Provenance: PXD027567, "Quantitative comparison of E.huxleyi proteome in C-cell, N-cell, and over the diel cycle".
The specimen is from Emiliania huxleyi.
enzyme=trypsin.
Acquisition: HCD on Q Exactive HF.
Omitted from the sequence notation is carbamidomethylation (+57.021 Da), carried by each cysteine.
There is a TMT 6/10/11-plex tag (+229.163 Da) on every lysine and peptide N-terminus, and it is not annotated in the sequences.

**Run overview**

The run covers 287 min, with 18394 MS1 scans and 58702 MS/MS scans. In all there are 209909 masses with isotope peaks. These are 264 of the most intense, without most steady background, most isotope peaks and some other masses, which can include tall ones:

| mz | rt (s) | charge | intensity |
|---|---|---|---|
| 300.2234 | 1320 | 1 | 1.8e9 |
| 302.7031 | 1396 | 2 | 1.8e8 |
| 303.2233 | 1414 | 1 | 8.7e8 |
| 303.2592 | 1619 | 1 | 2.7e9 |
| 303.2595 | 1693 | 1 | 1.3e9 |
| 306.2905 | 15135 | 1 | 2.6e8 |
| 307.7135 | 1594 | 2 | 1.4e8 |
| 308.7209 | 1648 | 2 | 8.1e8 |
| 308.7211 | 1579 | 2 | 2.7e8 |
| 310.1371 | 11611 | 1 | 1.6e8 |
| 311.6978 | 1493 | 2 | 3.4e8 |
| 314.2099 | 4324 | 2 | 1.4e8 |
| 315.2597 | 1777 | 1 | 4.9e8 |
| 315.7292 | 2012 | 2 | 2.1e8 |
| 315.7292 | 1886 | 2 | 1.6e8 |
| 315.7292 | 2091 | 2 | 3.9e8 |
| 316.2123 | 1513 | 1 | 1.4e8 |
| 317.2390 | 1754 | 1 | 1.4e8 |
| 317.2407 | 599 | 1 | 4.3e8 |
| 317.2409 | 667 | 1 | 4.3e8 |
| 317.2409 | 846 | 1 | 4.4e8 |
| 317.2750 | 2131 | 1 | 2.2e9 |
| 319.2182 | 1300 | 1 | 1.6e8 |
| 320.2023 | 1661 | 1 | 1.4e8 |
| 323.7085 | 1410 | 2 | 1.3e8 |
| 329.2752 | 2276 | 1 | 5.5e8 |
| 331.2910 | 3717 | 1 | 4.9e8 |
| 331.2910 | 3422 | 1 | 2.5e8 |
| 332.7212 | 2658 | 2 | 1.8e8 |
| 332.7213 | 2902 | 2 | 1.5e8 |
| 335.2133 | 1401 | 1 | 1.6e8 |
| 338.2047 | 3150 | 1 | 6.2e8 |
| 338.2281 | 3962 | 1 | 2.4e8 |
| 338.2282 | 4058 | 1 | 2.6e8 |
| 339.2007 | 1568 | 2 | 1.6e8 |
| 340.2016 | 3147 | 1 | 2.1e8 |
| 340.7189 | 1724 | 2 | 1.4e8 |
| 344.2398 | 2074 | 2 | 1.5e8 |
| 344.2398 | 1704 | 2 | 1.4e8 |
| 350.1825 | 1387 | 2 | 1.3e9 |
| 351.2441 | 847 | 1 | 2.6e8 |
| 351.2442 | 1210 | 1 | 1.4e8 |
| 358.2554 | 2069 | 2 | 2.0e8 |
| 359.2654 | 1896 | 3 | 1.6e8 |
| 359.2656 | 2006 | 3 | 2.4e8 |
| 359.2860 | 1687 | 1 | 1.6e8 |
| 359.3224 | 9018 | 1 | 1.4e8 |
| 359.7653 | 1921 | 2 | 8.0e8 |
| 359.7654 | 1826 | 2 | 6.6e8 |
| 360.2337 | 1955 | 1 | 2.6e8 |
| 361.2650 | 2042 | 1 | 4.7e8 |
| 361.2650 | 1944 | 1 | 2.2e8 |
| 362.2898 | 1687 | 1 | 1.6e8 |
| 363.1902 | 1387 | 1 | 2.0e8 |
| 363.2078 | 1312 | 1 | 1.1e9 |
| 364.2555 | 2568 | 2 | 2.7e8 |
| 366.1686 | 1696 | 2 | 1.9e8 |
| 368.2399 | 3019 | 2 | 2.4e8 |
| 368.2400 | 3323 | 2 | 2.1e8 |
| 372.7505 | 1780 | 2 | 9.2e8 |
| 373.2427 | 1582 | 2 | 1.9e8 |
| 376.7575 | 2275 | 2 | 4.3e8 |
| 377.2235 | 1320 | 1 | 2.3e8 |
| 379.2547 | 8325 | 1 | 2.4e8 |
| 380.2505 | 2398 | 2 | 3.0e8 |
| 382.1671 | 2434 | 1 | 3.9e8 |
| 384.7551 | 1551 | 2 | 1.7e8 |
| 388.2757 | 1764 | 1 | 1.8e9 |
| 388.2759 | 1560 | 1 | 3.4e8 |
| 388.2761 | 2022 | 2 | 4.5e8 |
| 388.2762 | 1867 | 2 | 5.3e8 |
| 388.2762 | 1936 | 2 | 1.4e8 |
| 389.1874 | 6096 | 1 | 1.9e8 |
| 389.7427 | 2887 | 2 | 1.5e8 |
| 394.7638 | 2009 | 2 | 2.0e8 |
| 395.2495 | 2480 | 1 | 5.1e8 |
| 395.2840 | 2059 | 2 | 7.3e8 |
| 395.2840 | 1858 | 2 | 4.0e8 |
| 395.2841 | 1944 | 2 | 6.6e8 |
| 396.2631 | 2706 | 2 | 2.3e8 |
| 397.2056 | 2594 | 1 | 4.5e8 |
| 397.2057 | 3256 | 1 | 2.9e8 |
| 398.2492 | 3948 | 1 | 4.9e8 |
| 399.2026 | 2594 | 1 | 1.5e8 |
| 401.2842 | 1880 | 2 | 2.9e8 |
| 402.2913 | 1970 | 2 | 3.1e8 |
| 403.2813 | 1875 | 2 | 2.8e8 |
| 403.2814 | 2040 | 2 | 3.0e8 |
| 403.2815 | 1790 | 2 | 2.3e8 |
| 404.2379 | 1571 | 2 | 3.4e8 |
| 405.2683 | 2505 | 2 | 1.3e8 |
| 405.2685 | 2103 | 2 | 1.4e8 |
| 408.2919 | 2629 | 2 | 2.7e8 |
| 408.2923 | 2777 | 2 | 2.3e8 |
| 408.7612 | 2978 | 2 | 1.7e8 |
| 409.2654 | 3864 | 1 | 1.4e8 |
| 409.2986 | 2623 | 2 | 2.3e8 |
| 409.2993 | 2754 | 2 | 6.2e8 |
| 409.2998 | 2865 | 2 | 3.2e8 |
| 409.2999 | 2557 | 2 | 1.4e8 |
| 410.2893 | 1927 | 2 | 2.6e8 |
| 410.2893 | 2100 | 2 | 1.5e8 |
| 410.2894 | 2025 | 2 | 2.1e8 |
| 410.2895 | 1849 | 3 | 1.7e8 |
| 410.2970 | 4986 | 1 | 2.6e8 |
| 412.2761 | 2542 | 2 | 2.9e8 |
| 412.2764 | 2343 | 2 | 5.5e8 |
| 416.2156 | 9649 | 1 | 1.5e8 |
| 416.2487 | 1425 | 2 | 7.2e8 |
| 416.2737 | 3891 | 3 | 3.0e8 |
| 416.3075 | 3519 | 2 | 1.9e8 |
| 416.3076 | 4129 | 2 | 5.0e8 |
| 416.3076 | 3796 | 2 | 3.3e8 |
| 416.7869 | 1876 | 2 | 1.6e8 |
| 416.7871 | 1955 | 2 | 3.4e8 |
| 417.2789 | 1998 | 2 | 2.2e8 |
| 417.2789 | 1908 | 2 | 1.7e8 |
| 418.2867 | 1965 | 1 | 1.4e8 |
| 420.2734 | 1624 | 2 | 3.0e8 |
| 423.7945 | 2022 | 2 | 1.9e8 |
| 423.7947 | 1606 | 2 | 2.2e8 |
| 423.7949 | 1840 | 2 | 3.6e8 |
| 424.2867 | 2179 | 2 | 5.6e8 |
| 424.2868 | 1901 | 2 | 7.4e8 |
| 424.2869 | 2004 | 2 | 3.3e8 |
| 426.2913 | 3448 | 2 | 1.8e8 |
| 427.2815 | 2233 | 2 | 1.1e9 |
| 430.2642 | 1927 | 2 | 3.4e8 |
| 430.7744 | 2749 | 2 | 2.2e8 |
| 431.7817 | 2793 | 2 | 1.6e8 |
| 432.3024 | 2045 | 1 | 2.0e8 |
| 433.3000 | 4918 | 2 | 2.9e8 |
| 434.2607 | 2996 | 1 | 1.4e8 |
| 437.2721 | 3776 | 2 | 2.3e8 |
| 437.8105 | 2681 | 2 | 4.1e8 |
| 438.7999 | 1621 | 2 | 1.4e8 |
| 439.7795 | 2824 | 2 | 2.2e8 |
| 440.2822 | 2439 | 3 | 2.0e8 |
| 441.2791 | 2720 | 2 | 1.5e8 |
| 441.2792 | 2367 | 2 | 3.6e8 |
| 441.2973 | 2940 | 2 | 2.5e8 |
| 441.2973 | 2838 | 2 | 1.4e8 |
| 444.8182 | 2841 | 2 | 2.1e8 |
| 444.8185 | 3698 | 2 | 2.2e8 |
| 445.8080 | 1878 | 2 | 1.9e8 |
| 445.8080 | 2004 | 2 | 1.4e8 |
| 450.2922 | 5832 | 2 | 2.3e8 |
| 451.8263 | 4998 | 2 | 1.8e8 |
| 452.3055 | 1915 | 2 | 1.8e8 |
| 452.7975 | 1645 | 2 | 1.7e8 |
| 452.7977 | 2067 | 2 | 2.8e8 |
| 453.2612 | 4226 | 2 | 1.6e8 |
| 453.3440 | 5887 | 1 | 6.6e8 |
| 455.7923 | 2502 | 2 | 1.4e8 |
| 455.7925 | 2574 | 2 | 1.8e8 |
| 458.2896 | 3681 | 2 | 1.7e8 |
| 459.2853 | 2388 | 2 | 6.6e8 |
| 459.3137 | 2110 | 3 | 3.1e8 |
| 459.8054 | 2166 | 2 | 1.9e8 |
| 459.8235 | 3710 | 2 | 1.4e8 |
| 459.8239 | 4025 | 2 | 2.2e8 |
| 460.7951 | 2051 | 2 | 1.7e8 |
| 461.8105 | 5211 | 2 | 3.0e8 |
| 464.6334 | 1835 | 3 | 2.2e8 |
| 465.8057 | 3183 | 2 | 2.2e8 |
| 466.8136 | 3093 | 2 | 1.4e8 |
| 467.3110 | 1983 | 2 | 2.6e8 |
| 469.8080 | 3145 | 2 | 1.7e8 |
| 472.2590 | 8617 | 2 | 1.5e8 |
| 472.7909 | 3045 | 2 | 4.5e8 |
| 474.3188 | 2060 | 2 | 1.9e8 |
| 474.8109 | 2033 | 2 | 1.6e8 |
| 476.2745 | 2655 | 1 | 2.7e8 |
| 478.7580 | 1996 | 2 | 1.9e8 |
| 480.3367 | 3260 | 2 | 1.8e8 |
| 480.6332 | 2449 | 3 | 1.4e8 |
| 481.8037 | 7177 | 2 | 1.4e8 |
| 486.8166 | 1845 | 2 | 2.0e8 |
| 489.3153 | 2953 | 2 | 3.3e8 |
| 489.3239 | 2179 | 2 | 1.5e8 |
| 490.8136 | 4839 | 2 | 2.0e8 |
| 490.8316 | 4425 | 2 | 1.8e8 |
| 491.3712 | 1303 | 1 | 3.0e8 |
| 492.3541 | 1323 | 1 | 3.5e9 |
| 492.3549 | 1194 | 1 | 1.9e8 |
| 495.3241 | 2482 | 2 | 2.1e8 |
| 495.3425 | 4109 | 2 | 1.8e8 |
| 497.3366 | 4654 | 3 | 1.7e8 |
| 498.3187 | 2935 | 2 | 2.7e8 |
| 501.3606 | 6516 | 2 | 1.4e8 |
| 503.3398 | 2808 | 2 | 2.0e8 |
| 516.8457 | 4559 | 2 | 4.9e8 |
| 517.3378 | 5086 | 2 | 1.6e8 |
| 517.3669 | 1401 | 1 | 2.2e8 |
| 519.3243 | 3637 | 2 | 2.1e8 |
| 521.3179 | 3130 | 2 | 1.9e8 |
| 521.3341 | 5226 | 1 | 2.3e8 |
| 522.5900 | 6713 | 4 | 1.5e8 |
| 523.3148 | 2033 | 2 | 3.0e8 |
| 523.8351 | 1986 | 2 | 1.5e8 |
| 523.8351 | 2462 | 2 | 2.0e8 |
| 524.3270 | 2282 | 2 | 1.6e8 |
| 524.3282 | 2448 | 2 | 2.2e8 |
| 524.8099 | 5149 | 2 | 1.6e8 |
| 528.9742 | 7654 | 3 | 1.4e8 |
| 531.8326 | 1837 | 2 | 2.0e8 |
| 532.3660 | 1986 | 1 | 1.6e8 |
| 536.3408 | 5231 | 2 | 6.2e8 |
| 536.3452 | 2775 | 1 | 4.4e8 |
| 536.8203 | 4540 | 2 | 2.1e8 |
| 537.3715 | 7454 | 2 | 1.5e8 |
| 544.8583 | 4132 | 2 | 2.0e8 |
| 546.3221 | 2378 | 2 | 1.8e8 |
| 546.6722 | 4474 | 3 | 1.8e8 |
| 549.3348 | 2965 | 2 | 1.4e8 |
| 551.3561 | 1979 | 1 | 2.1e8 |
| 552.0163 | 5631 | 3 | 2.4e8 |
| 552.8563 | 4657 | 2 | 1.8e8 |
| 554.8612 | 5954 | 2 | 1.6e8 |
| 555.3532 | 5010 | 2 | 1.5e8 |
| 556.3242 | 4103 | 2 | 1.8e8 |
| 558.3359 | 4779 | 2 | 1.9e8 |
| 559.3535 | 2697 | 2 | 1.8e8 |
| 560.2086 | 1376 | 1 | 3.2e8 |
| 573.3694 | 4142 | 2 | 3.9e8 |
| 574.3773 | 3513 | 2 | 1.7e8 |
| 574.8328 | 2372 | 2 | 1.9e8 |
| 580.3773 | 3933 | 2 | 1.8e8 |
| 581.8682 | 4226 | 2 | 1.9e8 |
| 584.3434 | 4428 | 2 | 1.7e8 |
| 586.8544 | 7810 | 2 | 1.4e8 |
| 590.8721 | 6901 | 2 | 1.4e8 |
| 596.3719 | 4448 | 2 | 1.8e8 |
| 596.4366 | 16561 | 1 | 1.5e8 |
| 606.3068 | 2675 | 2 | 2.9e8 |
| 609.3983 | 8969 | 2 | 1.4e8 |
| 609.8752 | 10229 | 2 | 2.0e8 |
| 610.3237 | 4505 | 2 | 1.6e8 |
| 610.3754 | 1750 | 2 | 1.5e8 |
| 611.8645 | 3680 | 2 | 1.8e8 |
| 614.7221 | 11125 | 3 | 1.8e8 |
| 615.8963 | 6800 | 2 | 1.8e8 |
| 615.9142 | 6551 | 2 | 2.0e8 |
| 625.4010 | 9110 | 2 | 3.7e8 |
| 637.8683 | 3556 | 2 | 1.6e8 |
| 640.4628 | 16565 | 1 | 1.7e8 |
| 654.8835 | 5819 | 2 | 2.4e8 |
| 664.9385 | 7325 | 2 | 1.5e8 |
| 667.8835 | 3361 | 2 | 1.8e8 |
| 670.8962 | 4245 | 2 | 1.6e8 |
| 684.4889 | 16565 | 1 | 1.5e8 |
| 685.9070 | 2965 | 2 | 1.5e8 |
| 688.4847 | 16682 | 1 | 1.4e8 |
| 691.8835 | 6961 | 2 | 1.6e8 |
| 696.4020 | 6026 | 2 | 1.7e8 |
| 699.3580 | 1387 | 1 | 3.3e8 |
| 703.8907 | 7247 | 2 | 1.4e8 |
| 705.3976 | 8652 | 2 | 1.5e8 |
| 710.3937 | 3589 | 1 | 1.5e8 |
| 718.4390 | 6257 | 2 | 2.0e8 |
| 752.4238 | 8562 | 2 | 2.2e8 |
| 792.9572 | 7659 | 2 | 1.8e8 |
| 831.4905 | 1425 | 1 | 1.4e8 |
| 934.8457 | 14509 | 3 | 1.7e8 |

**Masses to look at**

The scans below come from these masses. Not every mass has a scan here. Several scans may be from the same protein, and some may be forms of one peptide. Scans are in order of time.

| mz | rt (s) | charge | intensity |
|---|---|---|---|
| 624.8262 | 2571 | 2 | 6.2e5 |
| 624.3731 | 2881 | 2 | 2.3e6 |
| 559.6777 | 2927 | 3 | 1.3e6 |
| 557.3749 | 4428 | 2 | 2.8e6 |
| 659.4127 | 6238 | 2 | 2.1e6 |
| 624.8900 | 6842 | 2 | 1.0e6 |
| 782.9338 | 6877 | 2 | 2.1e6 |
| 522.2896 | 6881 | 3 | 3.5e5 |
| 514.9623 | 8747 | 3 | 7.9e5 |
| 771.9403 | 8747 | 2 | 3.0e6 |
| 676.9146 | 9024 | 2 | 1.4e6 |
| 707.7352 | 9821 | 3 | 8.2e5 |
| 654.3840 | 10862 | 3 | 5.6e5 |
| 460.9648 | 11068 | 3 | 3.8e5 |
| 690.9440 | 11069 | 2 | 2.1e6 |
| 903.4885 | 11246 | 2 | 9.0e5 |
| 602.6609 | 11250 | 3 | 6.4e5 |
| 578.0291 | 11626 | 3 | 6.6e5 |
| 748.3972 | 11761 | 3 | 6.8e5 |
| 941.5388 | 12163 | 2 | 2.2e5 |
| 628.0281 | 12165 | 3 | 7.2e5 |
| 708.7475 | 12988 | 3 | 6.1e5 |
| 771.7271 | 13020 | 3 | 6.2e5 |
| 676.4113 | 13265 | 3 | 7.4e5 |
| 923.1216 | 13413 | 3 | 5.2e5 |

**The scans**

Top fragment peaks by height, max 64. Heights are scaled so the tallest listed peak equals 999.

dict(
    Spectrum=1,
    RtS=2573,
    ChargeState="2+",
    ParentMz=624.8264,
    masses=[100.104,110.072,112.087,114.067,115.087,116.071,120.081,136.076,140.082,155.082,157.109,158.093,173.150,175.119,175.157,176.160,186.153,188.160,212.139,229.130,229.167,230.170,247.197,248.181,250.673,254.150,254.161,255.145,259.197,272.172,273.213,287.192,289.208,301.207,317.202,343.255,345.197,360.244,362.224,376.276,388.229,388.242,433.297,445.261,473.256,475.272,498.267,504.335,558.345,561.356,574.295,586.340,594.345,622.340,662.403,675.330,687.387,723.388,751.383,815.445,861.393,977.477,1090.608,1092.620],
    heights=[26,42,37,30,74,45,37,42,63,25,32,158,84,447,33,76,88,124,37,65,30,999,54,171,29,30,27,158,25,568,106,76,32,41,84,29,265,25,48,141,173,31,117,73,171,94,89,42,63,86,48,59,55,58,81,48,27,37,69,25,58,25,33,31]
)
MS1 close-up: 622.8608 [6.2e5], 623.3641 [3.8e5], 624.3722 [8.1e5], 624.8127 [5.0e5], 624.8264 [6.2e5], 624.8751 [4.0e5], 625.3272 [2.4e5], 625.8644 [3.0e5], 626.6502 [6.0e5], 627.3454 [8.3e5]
Marked peaks:
- 175.119: y1 +R
- 272.172: y2 +P
- 498.267: y4 +PE
- 317.202: b1 +S
- 388.242: b2 +A
- 475.272: b3 +S
- 622.340: b4 +F
- 751.383: b5 +E
- 977.477: b7 +PE
- 157.109: y1-H2O
- 158.093: y1-NH3
- 254.161: y2-H2O
- 255.145: y2-NH3
- 289.208: a1
- 360.244: a2
- 594.345: a4
- 723.388: a5
- 112.087: imm R-NH3
- 120.081: imm F
- 230.170: tag ion
Best match: SASFEPEPR (prob. 99%)
Source protein: Light harvesting protein (EHUX00137_LOCUS35512, A0A7S3WWY3)

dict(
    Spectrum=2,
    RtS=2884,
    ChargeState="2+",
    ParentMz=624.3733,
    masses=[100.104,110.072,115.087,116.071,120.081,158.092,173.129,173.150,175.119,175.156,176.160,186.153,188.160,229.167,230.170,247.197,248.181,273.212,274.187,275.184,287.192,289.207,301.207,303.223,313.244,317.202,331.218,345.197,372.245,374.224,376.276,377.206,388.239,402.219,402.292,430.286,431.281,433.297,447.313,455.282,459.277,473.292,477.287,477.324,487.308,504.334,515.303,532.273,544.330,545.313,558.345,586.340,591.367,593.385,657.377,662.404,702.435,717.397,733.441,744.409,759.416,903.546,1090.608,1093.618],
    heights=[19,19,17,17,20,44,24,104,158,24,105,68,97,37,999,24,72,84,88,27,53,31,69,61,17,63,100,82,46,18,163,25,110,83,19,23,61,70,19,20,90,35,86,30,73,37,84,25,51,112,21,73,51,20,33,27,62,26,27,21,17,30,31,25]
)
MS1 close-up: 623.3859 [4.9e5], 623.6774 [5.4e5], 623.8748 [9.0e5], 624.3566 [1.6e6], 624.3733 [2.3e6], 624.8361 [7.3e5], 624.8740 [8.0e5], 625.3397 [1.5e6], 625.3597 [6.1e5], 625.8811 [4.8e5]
Marked peaks:
- 376.276: y1 +K
- 433.297: y2 +G
- 504.334: y3 +A
- 591.367: y4 +S
- 662.404: y5 +A
- 733.441: y6 +A
- 903.546: y8 +GL
- 345.197: b1 +D
- 402.219: b2 +G
- 515.303: b3 +L
- 586.340: b4 +A
- 657.377: b5 +A
- 744.409: b6 +S
- 317.202: a1
- 374.224: a2
- 487.308: a3
- 558.345: a4
- 230.170: tag ion
Best match: DGLAASAGK (prob. 99%)
Source protein: Light harvesting protein (EHUX00137_LOCUS35512, A0A7S3WWY3)

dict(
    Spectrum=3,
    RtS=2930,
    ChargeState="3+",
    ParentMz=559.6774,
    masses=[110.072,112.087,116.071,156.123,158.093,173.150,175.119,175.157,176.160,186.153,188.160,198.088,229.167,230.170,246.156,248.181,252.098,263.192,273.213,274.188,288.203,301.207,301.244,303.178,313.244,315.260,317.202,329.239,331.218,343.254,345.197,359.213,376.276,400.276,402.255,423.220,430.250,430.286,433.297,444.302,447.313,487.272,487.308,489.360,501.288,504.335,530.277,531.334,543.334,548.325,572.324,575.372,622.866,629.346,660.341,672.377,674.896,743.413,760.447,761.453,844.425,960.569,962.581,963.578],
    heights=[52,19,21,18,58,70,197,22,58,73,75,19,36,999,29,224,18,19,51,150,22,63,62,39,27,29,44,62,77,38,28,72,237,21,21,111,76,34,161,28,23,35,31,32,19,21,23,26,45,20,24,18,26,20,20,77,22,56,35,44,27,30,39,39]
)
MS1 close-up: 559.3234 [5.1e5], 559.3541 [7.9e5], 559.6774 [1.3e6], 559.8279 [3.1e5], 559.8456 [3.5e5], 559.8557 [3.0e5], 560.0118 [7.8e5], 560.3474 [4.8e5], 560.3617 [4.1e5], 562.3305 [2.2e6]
Marked peaks:
- 376.276: y1 +K
- 433.297: y2 +G
- 548.325: y3 +D
- 674.896: y8^2
- 329.239: b1 +V
- 430.286: b2 +T
- 622.866: b7^2
- 301.244: a1
- 531.334: a3
- 230.170: tag ion
Best match: VTEVNKDGK (prob. 75%)
Source protein: polyribonucleotide nucleotidyltransferase (EMIHUDRAFT_465631, R1BEI3), if the peptide is right

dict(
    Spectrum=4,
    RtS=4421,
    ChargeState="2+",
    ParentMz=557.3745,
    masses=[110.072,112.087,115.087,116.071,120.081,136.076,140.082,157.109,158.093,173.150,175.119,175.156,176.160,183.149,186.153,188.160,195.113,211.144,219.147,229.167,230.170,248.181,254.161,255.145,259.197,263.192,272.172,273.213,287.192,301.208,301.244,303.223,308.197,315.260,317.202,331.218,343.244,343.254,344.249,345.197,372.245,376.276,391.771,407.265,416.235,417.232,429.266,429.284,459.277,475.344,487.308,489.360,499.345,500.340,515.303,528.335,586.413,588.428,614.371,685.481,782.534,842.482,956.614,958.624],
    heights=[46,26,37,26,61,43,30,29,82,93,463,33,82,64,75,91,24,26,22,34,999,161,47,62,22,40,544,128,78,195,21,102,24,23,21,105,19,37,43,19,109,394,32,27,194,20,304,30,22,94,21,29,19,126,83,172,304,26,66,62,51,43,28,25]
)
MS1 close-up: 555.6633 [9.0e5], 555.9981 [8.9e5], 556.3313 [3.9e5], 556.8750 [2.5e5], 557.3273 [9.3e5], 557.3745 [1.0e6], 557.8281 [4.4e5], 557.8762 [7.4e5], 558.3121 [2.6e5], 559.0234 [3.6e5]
Marked peaks:
- 376.276: y1 +K
- 489.360: y2 +L
- 586.413: y3 +P
- 685.481: y4 +V
- 343.244: y4^2
- 301.208: b1 +A
- 372.245: b2 +A
- 429.266: b3 +G
- 528.335: b4 +V
- 273.213: a1
- 344.249: a2
- 500.340: a4
- 230.170: tag ion
Best match: AAGVPLK (prob. 99%)
Source protein: polyribonucleotide nucleotidyltransferase (EMIHUDRAFT_465631, R1BEI3)

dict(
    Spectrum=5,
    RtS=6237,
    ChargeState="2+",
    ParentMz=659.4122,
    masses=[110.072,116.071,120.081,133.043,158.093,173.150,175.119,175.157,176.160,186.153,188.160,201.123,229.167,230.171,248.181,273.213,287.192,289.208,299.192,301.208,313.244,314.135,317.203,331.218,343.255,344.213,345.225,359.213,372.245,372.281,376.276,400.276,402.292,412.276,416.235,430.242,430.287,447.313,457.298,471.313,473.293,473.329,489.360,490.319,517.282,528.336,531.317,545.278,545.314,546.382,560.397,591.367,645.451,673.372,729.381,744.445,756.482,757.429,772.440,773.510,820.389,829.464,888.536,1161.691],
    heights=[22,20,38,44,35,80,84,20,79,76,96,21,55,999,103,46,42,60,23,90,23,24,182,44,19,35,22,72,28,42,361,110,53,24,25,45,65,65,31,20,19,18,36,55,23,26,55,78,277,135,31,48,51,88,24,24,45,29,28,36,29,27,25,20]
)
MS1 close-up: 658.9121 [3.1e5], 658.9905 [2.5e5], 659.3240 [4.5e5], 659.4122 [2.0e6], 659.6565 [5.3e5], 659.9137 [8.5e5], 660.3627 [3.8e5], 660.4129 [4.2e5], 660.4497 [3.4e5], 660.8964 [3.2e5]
Marked peaks:
- 376.276: y1 +K
- 489.360: y2 +L
- 546.382: y3 +G
- 645.451: y4 +V
- 773.510: y5 +Q
- 888.536: y6 +D
- 317.203: b1 +S
- 430.287: b2 +I
- 545.314: b3 +D
- 673.372: b4 +Q
- 772.440: b5 +V
- 829.464: b6 +G
- 756.482: y5-NH3
- 412.276: b2-H2O
- 289.208: a1
- 402.292: a2
- 744.445: a5
- 230.171: tag ion
Best match: SIDQVGLK (prob. 99%)
Source protein: polyribonucleotide nucleotidyltransferase (EMIHUDRAFT_465631, R1BEI3)

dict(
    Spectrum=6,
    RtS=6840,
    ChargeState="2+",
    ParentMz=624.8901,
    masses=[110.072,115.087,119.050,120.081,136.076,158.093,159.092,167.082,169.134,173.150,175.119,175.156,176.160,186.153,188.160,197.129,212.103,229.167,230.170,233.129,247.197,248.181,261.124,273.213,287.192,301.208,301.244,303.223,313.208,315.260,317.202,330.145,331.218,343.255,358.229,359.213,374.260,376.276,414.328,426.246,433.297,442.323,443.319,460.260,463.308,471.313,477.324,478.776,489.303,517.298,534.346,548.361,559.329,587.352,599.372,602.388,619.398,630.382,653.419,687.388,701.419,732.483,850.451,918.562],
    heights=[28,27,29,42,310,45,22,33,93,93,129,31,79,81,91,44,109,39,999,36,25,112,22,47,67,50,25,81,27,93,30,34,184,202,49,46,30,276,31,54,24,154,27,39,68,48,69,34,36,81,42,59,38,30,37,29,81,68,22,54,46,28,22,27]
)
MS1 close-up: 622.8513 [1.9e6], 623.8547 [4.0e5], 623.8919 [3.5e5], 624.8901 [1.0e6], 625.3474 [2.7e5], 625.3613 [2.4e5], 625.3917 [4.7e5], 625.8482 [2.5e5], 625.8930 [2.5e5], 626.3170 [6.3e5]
Marked peaks:
- 376.276: y1 +K
- 477.324: y2 +T
- 548.361: y3 +A
- 619.398: y4 +A
- 732.483: y5 +L
- 918.562: y6 +W
- 331.218: b1 +T
- 517.298: b2 +W
- 630.382: b3 +L
- 701.419: b4 +A
- 358.229: y5-NH3^2
- 303.223: a1
- 489.303: a2
- 602.388: a3
- 159.092: imm W
- 230.170: tag ion
Best match: TWLAATK (prob. 99%)
Source protein: Vps45, SM superfamily protein (Vps45, R1FXG8)
Probably co-isolated: ETVQYPVQYASK/3 at m/z 624.35, with b2 460.260, y2 463.308, y3 534.346, b3 559.329, b4 687.388, b5 850.451

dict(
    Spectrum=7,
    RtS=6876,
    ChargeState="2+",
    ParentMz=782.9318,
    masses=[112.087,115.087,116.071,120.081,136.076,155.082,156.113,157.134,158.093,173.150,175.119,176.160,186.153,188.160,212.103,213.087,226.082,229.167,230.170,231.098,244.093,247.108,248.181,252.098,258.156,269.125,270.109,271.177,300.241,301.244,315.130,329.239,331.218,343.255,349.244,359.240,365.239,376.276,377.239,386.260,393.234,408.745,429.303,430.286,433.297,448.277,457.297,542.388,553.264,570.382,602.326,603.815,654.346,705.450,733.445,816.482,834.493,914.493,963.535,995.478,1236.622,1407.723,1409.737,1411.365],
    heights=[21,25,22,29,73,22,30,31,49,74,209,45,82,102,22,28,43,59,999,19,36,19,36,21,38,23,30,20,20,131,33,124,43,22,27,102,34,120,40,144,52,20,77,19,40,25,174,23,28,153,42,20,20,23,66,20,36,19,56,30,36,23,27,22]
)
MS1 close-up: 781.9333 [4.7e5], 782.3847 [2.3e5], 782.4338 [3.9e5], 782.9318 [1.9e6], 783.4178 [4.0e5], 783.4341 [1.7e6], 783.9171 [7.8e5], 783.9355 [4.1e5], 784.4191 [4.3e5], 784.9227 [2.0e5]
Marked peaks:
- 175.119: y1 +R
- 359.240: y3 +AI
- 602.326: y5 +NE
- 995.478: y8 +YTE
- 1236.622: y11 +GAL
- 329.239: b1 +V
- 386.260: b2 +G
- 457.297: b3 +A
- 570.382: b4 +L
- 733.445: b5 +Y
- 834.493: b6 +T
- 963.535: b7 +E
- 158.093: y1-NH3
- 271.177: y2-NH3
- 816.482: b6-H2O
- 301.244: a1
- 429.303: a3
- 542.388: a4
- 705.450: a5
- 315.130: internal NEA
- 112.087: imm R-NH3
- 136.076: imm Y
- 230.170: tag ion
Best match: VGALYTENEAIR (prob. 99%)
Source protein: Aminotransferase class I/classII large domain-containing protein (EHUX00137_LOCUS13116, A0A7S3S401)

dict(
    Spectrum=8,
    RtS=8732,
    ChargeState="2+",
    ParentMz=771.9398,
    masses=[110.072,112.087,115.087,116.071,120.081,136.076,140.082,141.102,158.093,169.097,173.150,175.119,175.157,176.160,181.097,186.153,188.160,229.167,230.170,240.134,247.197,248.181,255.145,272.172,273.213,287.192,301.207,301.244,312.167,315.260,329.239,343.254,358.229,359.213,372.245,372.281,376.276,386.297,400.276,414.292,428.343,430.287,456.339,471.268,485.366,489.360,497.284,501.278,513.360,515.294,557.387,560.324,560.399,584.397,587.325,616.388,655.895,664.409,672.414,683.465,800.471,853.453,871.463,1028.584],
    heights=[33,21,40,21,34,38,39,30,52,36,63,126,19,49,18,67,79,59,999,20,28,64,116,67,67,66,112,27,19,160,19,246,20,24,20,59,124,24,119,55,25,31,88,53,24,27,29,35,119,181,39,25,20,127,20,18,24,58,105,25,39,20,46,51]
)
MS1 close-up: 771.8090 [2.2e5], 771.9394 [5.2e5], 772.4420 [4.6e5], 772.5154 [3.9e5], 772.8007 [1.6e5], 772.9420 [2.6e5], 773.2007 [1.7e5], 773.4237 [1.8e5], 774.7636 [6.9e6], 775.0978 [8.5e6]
Marked peaks:
- 175.119: y1 +R
- 272.172: y2 +P
- 515.294: y5 +AAT
- 871.463: y8 +QLD
- 343.254: b1 +L
- 456.339: b2 +L
- 557.387: b3 +T
- 672.414: b4 +D
- 800.471: b5 +Q
- 1028.584: b7 +LD
- 158.093: y1-NH3
- 255.145: y2-NH3
- 497.284: y5-H2O
- 853.453: y8-H2O
- 315.260: a1
- 428.343: a2
- 112.087: imm R-NH3
- 230.170: tag ion
Best match: LLTDQLDAATPR (prob. 99%)
Source protein: Aminotransferase class I/classII large domain-containing protein (EHUX00137_LOCUS13116, A0A7S3S401)

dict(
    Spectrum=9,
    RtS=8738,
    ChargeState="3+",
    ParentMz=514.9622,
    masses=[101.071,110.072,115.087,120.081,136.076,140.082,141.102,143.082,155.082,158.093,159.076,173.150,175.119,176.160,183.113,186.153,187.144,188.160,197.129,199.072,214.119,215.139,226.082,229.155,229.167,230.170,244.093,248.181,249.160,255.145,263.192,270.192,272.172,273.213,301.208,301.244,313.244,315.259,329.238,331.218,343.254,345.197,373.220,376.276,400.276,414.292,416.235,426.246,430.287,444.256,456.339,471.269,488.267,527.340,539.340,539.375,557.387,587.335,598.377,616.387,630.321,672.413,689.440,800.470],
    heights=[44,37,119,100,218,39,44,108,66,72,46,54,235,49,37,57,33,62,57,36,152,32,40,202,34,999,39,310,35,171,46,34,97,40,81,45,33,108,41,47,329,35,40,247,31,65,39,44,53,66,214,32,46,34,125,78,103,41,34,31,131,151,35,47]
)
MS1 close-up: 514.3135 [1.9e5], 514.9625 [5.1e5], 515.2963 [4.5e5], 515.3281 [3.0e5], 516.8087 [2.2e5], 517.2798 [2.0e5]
The same neutral mass as scan 8, at another charge and at about the same time. Recurring here: that scan's b1, b2, b3, b4, b5, y1 and y2.
Marked peaks:
- 175.119: y1 +R
- 272.172: y2 +P
- 373.220: y3 +T
- 444.256: y4 +A
- 630.321: y6 +DA
- 343.254: b1 +L
- 456.339: b2 +L
- 557.387: b3 +T
- 672.413: b4 +D
- 800.470: b5 +Q
- 158.093: y1-NH3
- 255.145: y2-NH3
- 426.246: y4-H2O
- 214.119: y4-NH3^2
- 539.375: b3-H2O
- 315.259: a1
- 101.071: imm Q
- 230.170: tag ion
Best match: LLTDQLDAATPR (prob. 99%)
Source protein: Aminotransferase class I/classII large domain-containing protein (EHUX00137_LOCUS13116, A0A7S3S401)

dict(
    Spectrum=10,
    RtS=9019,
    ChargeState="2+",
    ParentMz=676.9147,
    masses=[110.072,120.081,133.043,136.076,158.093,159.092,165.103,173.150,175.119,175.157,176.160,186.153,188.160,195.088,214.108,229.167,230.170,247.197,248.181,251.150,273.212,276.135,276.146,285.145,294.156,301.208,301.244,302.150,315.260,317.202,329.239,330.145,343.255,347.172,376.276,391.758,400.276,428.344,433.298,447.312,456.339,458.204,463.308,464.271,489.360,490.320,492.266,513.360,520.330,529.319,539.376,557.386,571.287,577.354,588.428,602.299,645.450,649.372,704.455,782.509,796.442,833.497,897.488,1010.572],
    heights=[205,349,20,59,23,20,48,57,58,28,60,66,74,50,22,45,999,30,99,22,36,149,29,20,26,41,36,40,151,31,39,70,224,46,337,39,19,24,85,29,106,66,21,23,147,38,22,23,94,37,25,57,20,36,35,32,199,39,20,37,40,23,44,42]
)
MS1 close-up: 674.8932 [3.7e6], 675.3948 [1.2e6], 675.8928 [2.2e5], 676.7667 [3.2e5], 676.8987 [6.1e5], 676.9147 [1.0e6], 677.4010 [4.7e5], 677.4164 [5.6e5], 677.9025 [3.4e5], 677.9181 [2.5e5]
Marked peaks:
- 376.276: y1 +K
- 433.298: y2 +G
- 520.330: y3 +S
- 649.372: y4 +E
- 796.442: y5 +F
- 897.488: y6 +T
- 1010.572: y7 +L
- 343.255: b1 +L
- 456.339: b2 +L
- 557.386: b3 +T
- 704.455: b4 +F
- 833.497: b5 +E
- 539.376: b3-H2O
- 315.260: a1
- 428.344: a2
- 120.081: imm F
- 230.170: tag ion
Best match: LLTFESGK (prob. 99%)
Source protein: polyribonucleotide nucleotidyltransferase (EMIHUDRAFT_465631, R1BEI3)

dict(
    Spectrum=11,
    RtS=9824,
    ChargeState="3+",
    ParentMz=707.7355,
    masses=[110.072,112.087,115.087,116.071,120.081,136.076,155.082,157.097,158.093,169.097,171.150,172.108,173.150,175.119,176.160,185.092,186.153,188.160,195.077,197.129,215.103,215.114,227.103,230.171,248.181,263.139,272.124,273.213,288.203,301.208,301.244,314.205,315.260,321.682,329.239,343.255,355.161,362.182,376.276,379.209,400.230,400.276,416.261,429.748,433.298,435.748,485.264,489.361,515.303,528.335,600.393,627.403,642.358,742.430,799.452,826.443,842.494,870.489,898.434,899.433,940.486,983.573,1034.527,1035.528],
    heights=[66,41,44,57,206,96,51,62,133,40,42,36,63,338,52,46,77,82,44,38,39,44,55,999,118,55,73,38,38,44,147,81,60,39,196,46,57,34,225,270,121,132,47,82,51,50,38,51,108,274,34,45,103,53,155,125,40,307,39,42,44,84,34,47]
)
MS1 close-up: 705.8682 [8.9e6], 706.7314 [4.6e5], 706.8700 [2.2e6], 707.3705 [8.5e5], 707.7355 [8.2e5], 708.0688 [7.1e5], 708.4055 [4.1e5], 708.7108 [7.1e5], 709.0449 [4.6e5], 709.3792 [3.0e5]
Marked peaks:
- 175.119: y1 +R
- 288.203: y2 +L
- 416.261: y3 +Q
- 642.358: y5 +PE
- 321.682: y5^2
- 826.443: y7 +PS
- 940.486: y8 +N
- 329.239: b1 +V
- 400.276: b2 +A
- 528.335: b3 +Q
- 627.403: b4 +V
- 742.430: b5 +D
- 799.452: b6 +G
- 870.489: b7 +A
- 983.573: b8 +L
- 158.093: y1-NH3
- 301.244: a1
- 842.494: a7
- 272.124: internal VDG
- 355.161: internal PEQ
- 112.087: imm R-NH3
- 230.171: tag ion
Best match: VAQVDGALVVNPSPEQLR (prob. 99%)
Source protein: polyribonucleotide nucleotidyltransferase (EMIHUDRAFT_465631, R1BEI3)

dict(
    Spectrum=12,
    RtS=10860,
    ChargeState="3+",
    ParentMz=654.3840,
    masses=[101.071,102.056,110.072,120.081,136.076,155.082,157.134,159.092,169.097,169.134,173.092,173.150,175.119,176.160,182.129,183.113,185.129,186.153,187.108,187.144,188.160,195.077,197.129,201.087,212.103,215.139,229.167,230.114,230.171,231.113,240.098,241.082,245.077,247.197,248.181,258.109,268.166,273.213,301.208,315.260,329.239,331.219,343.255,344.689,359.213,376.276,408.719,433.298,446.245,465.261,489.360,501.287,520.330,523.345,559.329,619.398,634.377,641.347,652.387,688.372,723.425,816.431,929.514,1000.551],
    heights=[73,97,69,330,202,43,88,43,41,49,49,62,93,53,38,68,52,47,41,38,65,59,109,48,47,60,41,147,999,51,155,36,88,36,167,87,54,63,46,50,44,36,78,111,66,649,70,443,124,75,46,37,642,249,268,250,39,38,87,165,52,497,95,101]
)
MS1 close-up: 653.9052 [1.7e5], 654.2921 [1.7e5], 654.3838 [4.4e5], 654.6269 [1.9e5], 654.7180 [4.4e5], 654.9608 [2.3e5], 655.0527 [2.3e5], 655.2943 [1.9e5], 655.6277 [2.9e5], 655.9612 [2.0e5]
Marked peaks:
- 376.276: y1 +K
- 433.298: y2 +G
- 520.330: y3 +S
- 619.398: y4 +V
- 359.213: b1 +E
- 446.245: b2 +S
- 559.329: b3 +I
- 688.372: b4 +E
- 816.431: b5 +Q
- 929.514: b6 +I
- 1000.551: b7 +A
- 331.219: a1
- 157.134: internal IA-CO
- 169.097: internal VS-H2O
- 185.129: internal IA
- 187.108: internal VS
- 187.144: internal LT-CO
- 197.129: internal LT-H2O
- 212.103: internal TQ-H2O
- 215.139: internal LT
- 230.114: internal TQ
- 240.098: internal EQ-H2O
- 258.109: internal EQ
- 101.071: imm Q
- 102.056: imm E
- 230.171: tag ion
Best match: ESIEQIALTQVSGK (prob. 99%)
Source protein: Uncharacterized protein (EMIHUDRAFT_442194, R1F889)

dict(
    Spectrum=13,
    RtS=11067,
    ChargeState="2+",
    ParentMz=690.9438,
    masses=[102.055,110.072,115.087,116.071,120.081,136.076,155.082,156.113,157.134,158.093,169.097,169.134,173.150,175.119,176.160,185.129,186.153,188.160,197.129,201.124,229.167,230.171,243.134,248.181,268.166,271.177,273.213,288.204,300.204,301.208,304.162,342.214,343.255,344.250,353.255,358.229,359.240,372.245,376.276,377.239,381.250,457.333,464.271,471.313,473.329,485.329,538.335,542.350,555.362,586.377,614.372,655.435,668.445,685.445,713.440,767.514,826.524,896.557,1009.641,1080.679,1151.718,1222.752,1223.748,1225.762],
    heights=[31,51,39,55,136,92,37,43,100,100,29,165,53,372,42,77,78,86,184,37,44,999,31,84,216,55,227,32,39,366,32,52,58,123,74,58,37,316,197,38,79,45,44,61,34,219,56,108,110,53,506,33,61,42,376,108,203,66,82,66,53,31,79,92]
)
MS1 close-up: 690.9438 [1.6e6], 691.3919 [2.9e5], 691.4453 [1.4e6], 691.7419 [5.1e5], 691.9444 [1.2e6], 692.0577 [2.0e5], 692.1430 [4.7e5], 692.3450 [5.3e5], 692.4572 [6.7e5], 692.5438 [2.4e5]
Marked peaks:
- 175.119: y1 +R
- 288.204: y2 +I
- 359.240: y3 +A
- 555.362: y5 +PV
- 668.445: y6 +L
- 767.514: y7 +V
- 896.557: y8 +E
- 1009.641: y9 +L
- 1080.679: y10 +A
- 301.208: b1 +A
- 372.245: b2 +A
- 485.329: b3 +L
- 614.372: b4 +E
- 713.440: b5 +V
- 826.524: b6 +L
- 158.093: y1-NH3
- 271.177: y2-NH3
- 342.214: y3-NH3
- 538.335: y5-NH3
- 273.213: a1
- 344.250: a2
- 457.333: a3
- 586.377: a4
- 685.445: a5
- 157.134: internal AL-CO
- 169.134: internal PV-CO
- 185.129: internal AL
- 197.129: internal PV
- 243.134: internal LE
- 268.166: internal PVA
- 381.250: internal LPVA
- 102.055: imm E
- 230.171: tag ion
Best match: AALEVLPVAIR (prob. 99%)
Source protein: Aminotransferase class I/classII large domain-containing protein (EHUX00137_LOCUS13116, A0A7S3S401)

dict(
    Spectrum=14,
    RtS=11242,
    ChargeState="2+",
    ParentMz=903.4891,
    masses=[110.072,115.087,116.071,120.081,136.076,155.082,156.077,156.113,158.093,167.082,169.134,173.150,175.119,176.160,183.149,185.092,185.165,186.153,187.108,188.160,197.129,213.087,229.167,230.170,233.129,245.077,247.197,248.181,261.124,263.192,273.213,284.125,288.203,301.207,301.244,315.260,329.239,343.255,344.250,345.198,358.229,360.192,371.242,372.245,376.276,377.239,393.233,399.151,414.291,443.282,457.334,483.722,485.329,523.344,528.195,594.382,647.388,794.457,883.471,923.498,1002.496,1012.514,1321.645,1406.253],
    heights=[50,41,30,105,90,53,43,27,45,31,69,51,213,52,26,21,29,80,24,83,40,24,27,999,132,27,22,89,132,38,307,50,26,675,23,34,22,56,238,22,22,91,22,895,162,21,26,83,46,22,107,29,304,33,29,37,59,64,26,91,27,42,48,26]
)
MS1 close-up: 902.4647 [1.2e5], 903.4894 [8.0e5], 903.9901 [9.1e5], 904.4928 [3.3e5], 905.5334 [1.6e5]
Marked peaks:
- 175.119: y1 +R
- 288.203: y2 +I
- 647.388: y5 +PYV
- 794.457: y6 +F
- 923.498: y7 +E
- 1321.645: y11
- 301.207: b1 +A
- 372.245: b2 +A
- 485.329: b3 +L
- 883.471: b7
- 1012.514: b8 +E
- 158.093: y1-NH3
- 273.213: a1
- 344.250: a2
- 457.334: a3
- 155.082: internal PG
- 233.129: internal PY-CO
- 245.077: internal ED
- 261.124: internal PY
- 284.125: internal PGE
- 360.192: internal PYV
- 399.151: internal PGED
- 528.195: internal PGEDE
- 120.081: imm F
- 136.076: imm Y
- 230.170: tag ion
Best match: AALPGEDEFPYVIR (prob. 99%)
Source protein: polyribonucleotide nucleotidyltransferase (EMIHUDRAFT_465631, R1BEI3)

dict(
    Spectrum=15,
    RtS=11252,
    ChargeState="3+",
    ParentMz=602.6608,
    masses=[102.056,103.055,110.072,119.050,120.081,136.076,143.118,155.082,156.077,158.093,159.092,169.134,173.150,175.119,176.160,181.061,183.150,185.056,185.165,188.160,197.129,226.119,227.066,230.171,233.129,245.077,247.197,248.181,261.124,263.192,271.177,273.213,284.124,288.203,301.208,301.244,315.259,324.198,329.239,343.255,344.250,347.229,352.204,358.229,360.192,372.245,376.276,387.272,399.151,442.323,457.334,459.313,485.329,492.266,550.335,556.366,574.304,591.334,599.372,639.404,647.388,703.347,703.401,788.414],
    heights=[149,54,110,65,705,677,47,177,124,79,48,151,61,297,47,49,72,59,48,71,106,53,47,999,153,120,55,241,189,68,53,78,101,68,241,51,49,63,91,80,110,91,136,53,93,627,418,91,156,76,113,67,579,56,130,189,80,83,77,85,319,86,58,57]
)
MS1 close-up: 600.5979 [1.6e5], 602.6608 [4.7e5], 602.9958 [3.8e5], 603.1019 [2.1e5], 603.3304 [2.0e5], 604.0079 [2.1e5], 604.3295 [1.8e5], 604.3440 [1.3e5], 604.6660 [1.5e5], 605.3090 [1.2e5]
Same neutral mass as scan 14, in a different charge state and at about the same time. The peaks in common include that scan's b1, b2, b3, y1, y2 and y5.
Marked peaks:
- 175.119: y1 +R
- 288.203: y2 +I
- 387.272: y3 +V
- 550.335: y4 +Y
- 647.388: y5 +P
- 324.198: y5^2
- 301.208: b1 +A
- 372.245: b2 +A
- 485.329: b3 +L
- 639.404: b5 +PG
- 158.093: y1-NH3
- 271.177: y2-NH3
- 273.213: a1
- 344.250: a2
- 457.334: a3
- 155.082: internal PG
- 227.066: internal ED-H2O
- 233.129: internal PY-CO
- 245.077: internal ED
- 261.124: internal PY
- 284.124: internal PGE
- 360.192: internal PYV
- 399.151: internal PGED
- 102.056: imm E
- 120.081: imm F
- 136.076: imm Y
- 230.171: tag ion
Best match: AALPGEDEFPYVIR (prob. 99%)
Source protein: polyribonucleotide nucleotidyltransferase (EMIHUDRAFT_465631, R1BEI3)

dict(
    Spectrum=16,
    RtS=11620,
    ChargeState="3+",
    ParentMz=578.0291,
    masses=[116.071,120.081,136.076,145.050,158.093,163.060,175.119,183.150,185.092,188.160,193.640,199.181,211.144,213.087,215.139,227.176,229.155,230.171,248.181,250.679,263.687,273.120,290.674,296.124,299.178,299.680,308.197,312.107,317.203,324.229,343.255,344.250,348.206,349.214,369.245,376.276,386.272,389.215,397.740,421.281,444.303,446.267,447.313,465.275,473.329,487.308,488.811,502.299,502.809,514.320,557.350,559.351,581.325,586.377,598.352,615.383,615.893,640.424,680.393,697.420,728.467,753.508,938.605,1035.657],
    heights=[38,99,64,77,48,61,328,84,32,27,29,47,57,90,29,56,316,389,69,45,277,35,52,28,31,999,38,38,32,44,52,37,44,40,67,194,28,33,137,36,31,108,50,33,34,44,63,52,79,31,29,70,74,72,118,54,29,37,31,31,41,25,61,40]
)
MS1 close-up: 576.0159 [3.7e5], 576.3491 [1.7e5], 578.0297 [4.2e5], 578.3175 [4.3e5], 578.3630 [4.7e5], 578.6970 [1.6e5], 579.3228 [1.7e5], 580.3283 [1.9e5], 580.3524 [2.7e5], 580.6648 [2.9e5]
Marked peaks:
- 175.119: y1 +R
- 389.215: y3 +VD
- 502.299: y4 +I
- 615.383: y5 +L
- 308.197: y5^2
- 728.467: y6 +L
- 421.281: y7^2 +L
- 938.605: y8 +P
- 1035.657: y9 +P
- 386.272: b1 +R
- 193.640: b1^2
- 598.352: b3 +PD
- 299.680: b3^2
- 697.420: b4 +V
- 349.214: b4^2
- 397.740: b5^2 +P
- 446.267: b6^2 +P
- 502.809: b7^2 +L
- 559.351: b8^2 +L
- 615.893: b9^2 +L
- 158.093: y1-NH3
- 273.120: y2-NH3
- 581.325: b3-NH3
- 290.674: b3-H2O^2
- 680.393: b4-NH3
- 183.150: internal PL-CO
- 185.092: internal PD-CO
- 199.181: internal LL-CO
- 211.144: internal PL
- 213.087: internal PD
- 227.176: internal LL
- 324.229: internal PLL
- 230.171: tag ion
Best match: RPDVPPLLLIVDR (prob. 99%)
Source protein: Vps45, SM superfamily protein (Vps45, R1FXG8)

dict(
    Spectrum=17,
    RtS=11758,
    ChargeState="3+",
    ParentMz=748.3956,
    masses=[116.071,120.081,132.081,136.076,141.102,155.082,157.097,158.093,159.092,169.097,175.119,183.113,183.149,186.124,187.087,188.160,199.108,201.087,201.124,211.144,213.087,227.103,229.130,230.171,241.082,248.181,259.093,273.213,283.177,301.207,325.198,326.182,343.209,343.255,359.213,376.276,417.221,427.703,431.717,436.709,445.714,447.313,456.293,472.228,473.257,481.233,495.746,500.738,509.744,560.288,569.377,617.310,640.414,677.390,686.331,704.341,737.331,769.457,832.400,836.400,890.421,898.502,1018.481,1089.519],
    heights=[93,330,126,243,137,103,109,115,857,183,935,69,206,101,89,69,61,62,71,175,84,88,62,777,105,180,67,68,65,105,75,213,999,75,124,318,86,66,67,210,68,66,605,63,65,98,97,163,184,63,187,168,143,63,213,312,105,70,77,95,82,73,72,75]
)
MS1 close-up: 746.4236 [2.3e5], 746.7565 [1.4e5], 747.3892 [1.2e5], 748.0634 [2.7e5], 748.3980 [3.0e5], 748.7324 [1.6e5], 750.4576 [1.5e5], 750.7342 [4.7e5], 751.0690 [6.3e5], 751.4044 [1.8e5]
Marked peaks:
- 175.119: y1 +R
- 343.209: y3 +PA
- 456.293: y4 +L
- 569.377: y5 +L
- 640.414: y6 +A
- 769.457: y7 +E
- 898.502: y8 +E
- 359.213: b1 +E
- 473.257: b2 +N
- 560.288: b3 +S
- 617.310: b4 +G
- 704.341: b5 +S
- 890.421: b6 +W
- 1018.481: b8 +AG
- 1089.519: b9 +A
- 158.093: y1-NH3
- 229.130: y2-NH3
- 325.198: y3-H2O
- 326.182: y3-NH3
- 686.331: b5-H2O
- 141.102: internal PA-CO
- 157.097: internal VG
- 169.097: internal PA
- 183.149: internal LP-CO
- 201.087: internal EA
- 211.144: internal LP
- 241.082: internal EE-H2O
- 259.093: internal EE
- 159.092: imm W
- 230.171: tag ion
Best match: ENSGSWAGAVGVEEALLPAR isolated at M+1 (prob. 99%)
Source protein: Aminotransferase class I/classII large domain-containing protein (EHUX00137_LOCUS13116, A0A7S3S401)

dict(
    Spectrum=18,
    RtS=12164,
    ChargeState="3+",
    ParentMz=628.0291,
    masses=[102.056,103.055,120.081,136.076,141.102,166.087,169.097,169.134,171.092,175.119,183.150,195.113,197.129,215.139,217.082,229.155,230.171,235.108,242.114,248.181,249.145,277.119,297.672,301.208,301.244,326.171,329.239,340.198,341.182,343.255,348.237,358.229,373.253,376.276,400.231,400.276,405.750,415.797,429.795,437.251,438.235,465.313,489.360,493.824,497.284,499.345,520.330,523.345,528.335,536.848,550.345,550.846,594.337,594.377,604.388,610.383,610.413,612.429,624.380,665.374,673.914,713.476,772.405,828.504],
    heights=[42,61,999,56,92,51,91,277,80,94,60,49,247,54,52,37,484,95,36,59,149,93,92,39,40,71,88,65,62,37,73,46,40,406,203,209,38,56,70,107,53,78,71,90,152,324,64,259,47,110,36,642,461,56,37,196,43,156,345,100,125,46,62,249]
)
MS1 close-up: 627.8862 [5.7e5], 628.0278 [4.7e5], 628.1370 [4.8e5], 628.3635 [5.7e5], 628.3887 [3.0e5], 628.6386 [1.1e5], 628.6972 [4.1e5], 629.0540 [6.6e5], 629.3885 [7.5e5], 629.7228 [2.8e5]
Marked peaks:
- 175.119: y1 +R
- 400.231: y4 +PAG
- 497.284: y5 +P
- 249.145: y5^2
- 594.337: y6 +P
- 297.672: y6^2
- 665.374: y7 +A
- 329.239: b1 +V
- 400.276: b2 +A
- 499.345: b3 +V
- 612.429: b4 +L
- 713.476: b5 +T
- 828.504: b6 +D
- 301.244: a1
- 102.056: imm E
- 120.081: imm F
- 230.171: tag ion
Best match: VAVLTDFEIAPPPAGR (prob. 99%)
Source protein: polyribonucleotide nucleotidyltransferase (EMIHUDRAFT_465631, R1BEI3)

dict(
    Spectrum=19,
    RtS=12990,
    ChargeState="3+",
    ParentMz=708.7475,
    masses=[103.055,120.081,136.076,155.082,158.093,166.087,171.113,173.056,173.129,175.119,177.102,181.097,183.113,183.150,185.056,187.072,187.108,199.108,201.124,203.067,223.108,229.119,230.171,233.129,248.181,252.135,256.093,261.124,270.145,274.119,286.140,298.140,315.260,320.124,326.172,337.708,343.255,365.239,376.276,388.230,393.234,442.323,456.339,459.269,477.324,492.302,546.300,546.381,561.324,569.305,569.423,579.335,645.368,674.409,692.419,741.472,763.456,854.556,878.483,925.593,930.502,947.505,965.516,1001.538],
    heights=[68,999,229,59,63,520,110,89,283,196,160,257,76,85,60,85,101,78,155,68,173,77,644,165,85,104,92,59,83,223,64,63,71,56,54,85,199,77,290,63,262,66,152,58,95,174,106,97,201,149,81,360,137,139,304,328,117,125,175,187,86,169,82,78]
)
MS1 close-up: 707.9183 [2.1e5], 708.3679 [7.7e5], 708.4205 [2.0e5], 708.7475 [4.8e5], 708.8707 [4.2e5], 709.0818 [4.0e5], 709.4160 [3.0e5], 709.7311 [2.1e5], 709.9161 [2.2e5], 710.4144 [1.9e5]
Marked peaks:
- 175.119: y1 +R
- 388.230: y4 +GGV
- 459.269: y5 +A
- 546.300: y6 +S
- 645.368: y7 +V
- 930.502: y10 +GEV
- 1001.538: y11 +A
- 343.255: b1 +L
- 456.339: b2 +L
- 569.423: b3 +L
- 741.472: b5 +GD
- 854.556: b6 +L
- 925.593: b7 +A
- 158.093: y1-NH3
- 315.260: a1
- 230.171: tag ion
Best match: LLLGDLAPTAGEVVSAGGVR (prob. 99%)
Source protein: ATP-binding cassette sub-family F member 3 (ABCF3, R1F1Z2)

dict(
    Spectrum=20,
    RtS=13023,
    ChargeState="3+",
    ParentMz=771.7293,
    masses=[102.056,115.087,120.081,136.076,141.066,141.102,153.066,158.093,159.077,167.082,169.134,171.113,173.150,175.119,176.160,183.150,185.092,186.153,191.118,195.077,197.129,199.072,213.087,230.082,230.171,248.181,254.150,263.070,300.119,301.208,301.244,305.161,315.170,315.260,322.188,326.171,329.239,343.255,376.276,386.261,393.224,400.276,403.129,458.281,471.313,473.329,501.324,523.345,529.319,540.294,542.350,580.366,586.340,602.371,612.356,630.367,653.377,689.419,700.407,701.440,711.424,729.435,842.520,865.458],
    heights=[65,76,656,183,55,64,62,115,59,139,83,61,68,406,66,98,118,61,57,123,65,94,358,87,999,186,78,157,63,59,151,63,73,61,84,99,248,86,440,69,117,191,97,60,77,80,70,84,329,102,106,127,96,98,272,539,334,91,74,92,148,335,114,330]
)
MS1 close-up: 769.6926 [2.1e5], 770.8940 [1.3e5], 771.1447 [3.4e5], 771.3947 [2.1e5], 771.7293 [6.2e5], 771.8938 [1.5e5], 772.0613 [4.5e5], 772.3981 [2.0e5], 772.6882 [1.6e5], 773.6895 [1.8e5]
Marked peaks:
- 175.119: y1 +R
- 322.188: y2 +F
- 393.224: y3 +A
- 540.294: y4 +F
- 653.377: y5 +L
- 865.458: y7 +PD
- 329.239: b1 +V
- 400.276: b2 +A
- 529.319: b3 +E
- 630.367: b4 +T
- 729.435: b5 +V
- 842.520: b6 +L
- 158.093: y1-NH3
- 305.161: y2-NH3
- 612.356: b4-H2O
- 711.424: b5-H2O
- 301.244: a1
- 501.324: a3
- 602.371: a4
- 701.440: a5
- 141.066: internal GT-H2O
- 159.077: internal GT
- 171.113: internal LG
- 185.092: internal DP-CO
- 213.087: internal DP
- 263.070: internal M[Oxidation]D
- 326.171: internal PDL
- 102.056: imm E
- 120.081: imm F
- 230.171: tag ion
Best match: VAETVLGTM[Oxidation]DADPDLFAFR (prob. 99%)
Source protein: Vps45, SM superfamily protein (Vps45, R1FXG8)
Probably co-isolated: AGIAFVEFESEM[Oxidation]QSGVAM[Oxidation]GGLQGFK/4 at m/z 770.89, with y1 376.276, b3 471.313, y2 523.345, b4 542.350, y3 580.366, b5 689.419

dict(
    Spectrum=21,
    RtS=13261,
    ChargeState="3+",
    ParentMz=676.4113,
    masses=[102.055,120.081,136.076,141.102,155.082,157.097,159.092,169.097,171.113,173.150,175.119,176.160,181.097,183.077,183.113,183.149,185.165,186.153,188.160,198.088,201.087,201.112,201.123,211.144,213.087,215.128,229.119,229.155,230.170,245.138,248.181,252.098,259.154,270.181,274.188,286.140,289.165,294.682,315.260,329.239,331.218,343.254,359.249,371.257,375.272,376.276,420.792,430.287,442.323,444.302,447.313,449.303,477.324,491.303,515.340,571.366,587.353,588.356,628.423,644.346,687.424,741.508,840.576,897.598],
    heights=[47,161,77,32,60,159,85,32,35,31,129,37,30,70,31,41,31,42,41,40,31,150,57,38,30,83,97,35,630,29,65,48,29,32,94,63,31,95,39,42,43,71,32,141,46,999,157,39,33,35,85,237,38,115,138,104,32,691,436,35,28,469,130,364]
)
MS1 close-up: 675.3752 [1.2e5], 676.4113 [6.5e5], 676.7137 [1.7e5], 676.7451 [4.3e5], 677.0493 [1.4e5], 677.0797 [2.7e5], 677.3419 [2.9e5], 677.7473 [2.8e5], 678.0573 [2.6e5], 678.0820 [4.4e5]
Marked peaks:
- 376.276: y1 +K
- 491.303: y2 +D
- 588.356: y3 +P
- 294.682: y3^2
- 687.424: y4 +V
- 343.254: b1 +L
- 444.302: b2 +T
- 515.340: b3 +A
- 628.423: b4 +L
- 741.508: b5 +L
- 840.576: b6 +V
- 897.598: b7 +G
- 359.249: y1-NH3
- 315.260: a1
- 157.097: internal VG
- 183.077: internal EA-H2O
- 201.087: internal EA
- 201.123: internal VE-CO
- 213.087: internal PD
- 229.119: internal VE
- 270.181: internal LVG
- 286.140: internal GVE
- 102.055: imm E
- 230.170: tag ion
Best match: LTALLVGVEASGVPDK (prob. 99%)
Source protein: Activator of Hsp90 ATPase AHSA1-like N-terminal domain-containing protein (EMIHUDRAFT_353879, R1DGJ6)

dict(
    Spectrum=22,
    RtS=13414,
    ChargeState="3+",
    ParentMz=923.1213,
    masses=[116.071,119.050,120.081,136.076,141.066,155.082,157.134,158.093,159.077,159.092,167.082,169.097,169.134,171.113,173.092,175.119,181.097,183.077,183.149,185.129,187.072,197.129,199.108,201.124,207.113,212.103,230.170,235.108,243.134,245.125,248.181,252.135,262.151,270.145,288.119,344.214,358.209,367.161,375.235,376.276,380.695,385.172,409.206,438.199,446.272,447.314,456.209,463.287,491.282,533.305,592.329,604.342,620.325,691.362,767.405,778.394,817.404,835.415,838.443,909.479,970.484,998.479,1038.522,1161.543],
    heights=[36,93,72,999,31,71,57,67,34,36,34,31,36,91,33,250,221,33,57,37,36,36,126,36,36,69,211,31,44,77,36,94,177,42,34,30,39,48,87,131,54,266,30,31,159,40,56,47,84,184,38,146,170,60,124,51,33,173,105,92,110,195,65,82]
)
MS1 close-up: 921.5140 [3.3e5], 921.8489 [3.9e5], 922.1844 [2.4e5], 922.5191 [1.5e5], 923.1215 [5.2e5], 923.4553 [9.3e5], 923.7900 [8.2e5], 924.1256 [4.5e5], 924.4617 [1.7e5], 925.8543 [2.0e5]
Marked peaks:
- 175.119: y1 +R
- 262.151: y2 +S
- 375.235: y3 +L
- 446.272: y4 +A
- 533.305: y5 +S
- 604.342: y6 +A
- 767.405: y7 +Y
- 838.443: y8 +A
- 909.479: y9 +A
- 1038.522: y10 +E
- 344.214: b2 +GG
- 491.282: b3 +F
- 620.325: b4 +E
- 691.362: b5 +A
- 778.394: b6 +S
- 835.415: b7 +G
- 998.479: b8 +Y
- 1161.543: b9 +Y
- 158.093: y1-NH3
- 245.125: y2-NH3
- 358.209: y3-NH3
- 817.404: b7-H2O
- 463.287: a3
- 592.329: a4
- 970.484: a8
- 141.066: internal AS-H2O
- 155.082: internal TA-H2O
- 157.134: internal AL-CO
- 159.077: internal AS
- 171.113: internal PT-CO
- 173.092: internal TA
- 181.097: internal PT-H2O
- 185.129: internal AL
- 187.072: internal AD
- 199.108: internal PT
- 201.124: internal LS
- 207.113: internal AY-CO
- 235.108: internal AY
- 243.134: internal LE
- 252.135: internal PTA-H2O
- 270.145: internal PTA
- 288.119: internal EAS
- 385.172: internal PTAD
- 456.209: internal PTADA
- 120.081: imm F
- 136.076: imm Y
- 230.170: tag ion
Best match: GGFEASGYYPTADALEAAYASALSR (prob. 99%)
Source protein: Aminotransferase class I/classII large domain-containing protein (EHUX00137_LOCUS13116, A0A7S3S401)

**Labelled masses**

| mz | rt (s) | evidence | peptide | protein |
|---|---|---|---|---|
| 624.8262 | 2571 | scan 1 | SASFEPEPR | Light harvesting protein (A0A7S3WWY3) |
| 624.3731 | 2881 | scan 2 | DGLAASAGK | Light harvesting protein (A0A7S3WWY3) |
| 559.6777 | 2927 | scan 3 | VTEVNKDGK (uncertain) | polyribonucleotide nucleotidyltransferase (R1BEI3), if the peptide is right |
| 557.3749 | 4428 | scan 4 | AAGVPLK | polyribonucleotide nucleotidyltransferase (R1BEI3) |
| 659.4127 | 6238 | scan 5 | SIDQVGLK | polyribonucleotide nucleotidyltransferase (R1BEI3) |
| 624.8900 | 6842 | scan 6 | TWLAATK | Vps45 |
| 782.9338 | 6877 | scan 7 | VGALYTENEAIR | Aminotransferase class I/classII large domain-containing protein (A0A7S3S401) |
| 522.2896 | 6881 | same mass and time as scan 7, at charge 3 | VGALYTENEAIR | Aminotransferase class I/classII large domain-containing protein (A0A7S3S401) |
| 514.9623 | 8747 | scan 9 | LLTDQLDAATPR | Aminotransferase class I/classII large domain-containing protein (A0A7S3S401) |
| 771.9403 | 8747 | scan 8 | LLTDQLDAATPR | Aminotransferase class I/classII large domain-containing protein (A0A7S3S401) |
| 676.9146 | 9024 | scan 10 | LLTFESGK | polyribonucleotide nucleotidyltransferase (R1BEI3) |
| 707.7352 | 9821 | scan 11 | VAQVDGALVVNPSPEQLR | polyribonucleotide nucleotidyltransferase (R1BEI3) |
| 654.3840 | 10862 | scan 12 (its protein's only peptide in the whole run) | ESIEQIALTQVSGK | Uncharacterized protein (R1F889) (rests on one peptide) |
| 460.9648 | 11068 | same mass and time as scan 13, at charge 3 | AALEVLPVAIR | Aminotransferase class I/classII large domain-containing protein (A0A7S3S401) |
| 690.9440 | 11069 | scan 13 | AALEVLPVAIR | Aminotransferase class I/classII large domain-containing protein (A0A7S3S401) |
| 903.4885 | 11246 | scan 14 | AALPGEDEFPYVIR | polyribonucleotide nucleotidyltransferase (R1BEI3) |
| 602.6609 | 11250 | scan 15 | AALPGEDEFPYVIR | polyribonucleotide nucleotidyltransferase (R1BEI3) |
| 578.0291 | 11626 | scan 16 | RPDVPPLLLIVDR | Vps45 |
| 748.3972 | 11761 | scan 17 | ENSGSWAGAVGVEEALLPAR isolated at M+1 | Aminotransferase class I/classII large domain-containing protein (A0A7S3S401) |
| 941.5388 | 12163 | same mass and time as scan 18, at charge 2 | VAVLTDFEIAPPPAGR | polyribonucleotide nucleotidyltransferase (R1BEI3) |
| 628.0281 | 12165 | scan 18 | VAVLTDFEIAPPPAGR | polyribonucleotide nucleotidyltransferase (R1BEI3) |
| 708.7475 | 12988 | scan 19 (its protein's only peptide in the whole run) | LLLGDLAPTAGEVVSAGGVR | ABCF3 (rests on one peptide) |
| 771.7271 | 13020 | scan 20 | VAETVLGTM[Oxidation]DADPDLFAFR | Vps45 |
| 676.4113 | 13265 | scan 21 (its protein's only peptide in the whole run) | LTALLVGVEASGVPDK | Activator of Hsp90 ATPase AHSA1-like N-terminal domain-containing protein (R1DGJ6) (rests on one peptide) |
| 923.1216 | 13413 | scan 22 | GGFEASGYYPTADALEAAYASALSR | Aminotransferase class I/classII large domain-containing protein (A0A7S3S401) |

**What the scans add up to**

- Scans 1 and 2: 2 peptides of Light harvesting protein (EHUX00137_LOCUS35512, A0A7S3WWY3). These scans cover residues 58-66 and 128-136 of its 292 residues.
- Scans 4, 5, 10, 11, 14, 15 and 18: 6 peptides of polyribonucleotide nucleotidyltransferase (EMIHUDRAFT_465631, R1BEI3). These scans cover residues 105-112, 245-262, 565-578, 604-610, 756-763 and 783-798 of its 798 residues. Scan 3 may belong here too.
- Scans 6, 16 and 20: 3 peptides of Vps45, SM superfamily protein (Vps45, R1FXG8). These scans cover residues 196-227 and 447-453 of its 621 residues.
- Scans 7, 8, 9, 13, 17 and 22: 5 peptides of Aminotransferase class I/classII large domain-containing protein (EHUX00137_LOCUS13116, A0A7S3S401). These scans cover residues 193-203, 205-229, 325-336, 359-370 and 431-450 of its 513 residues.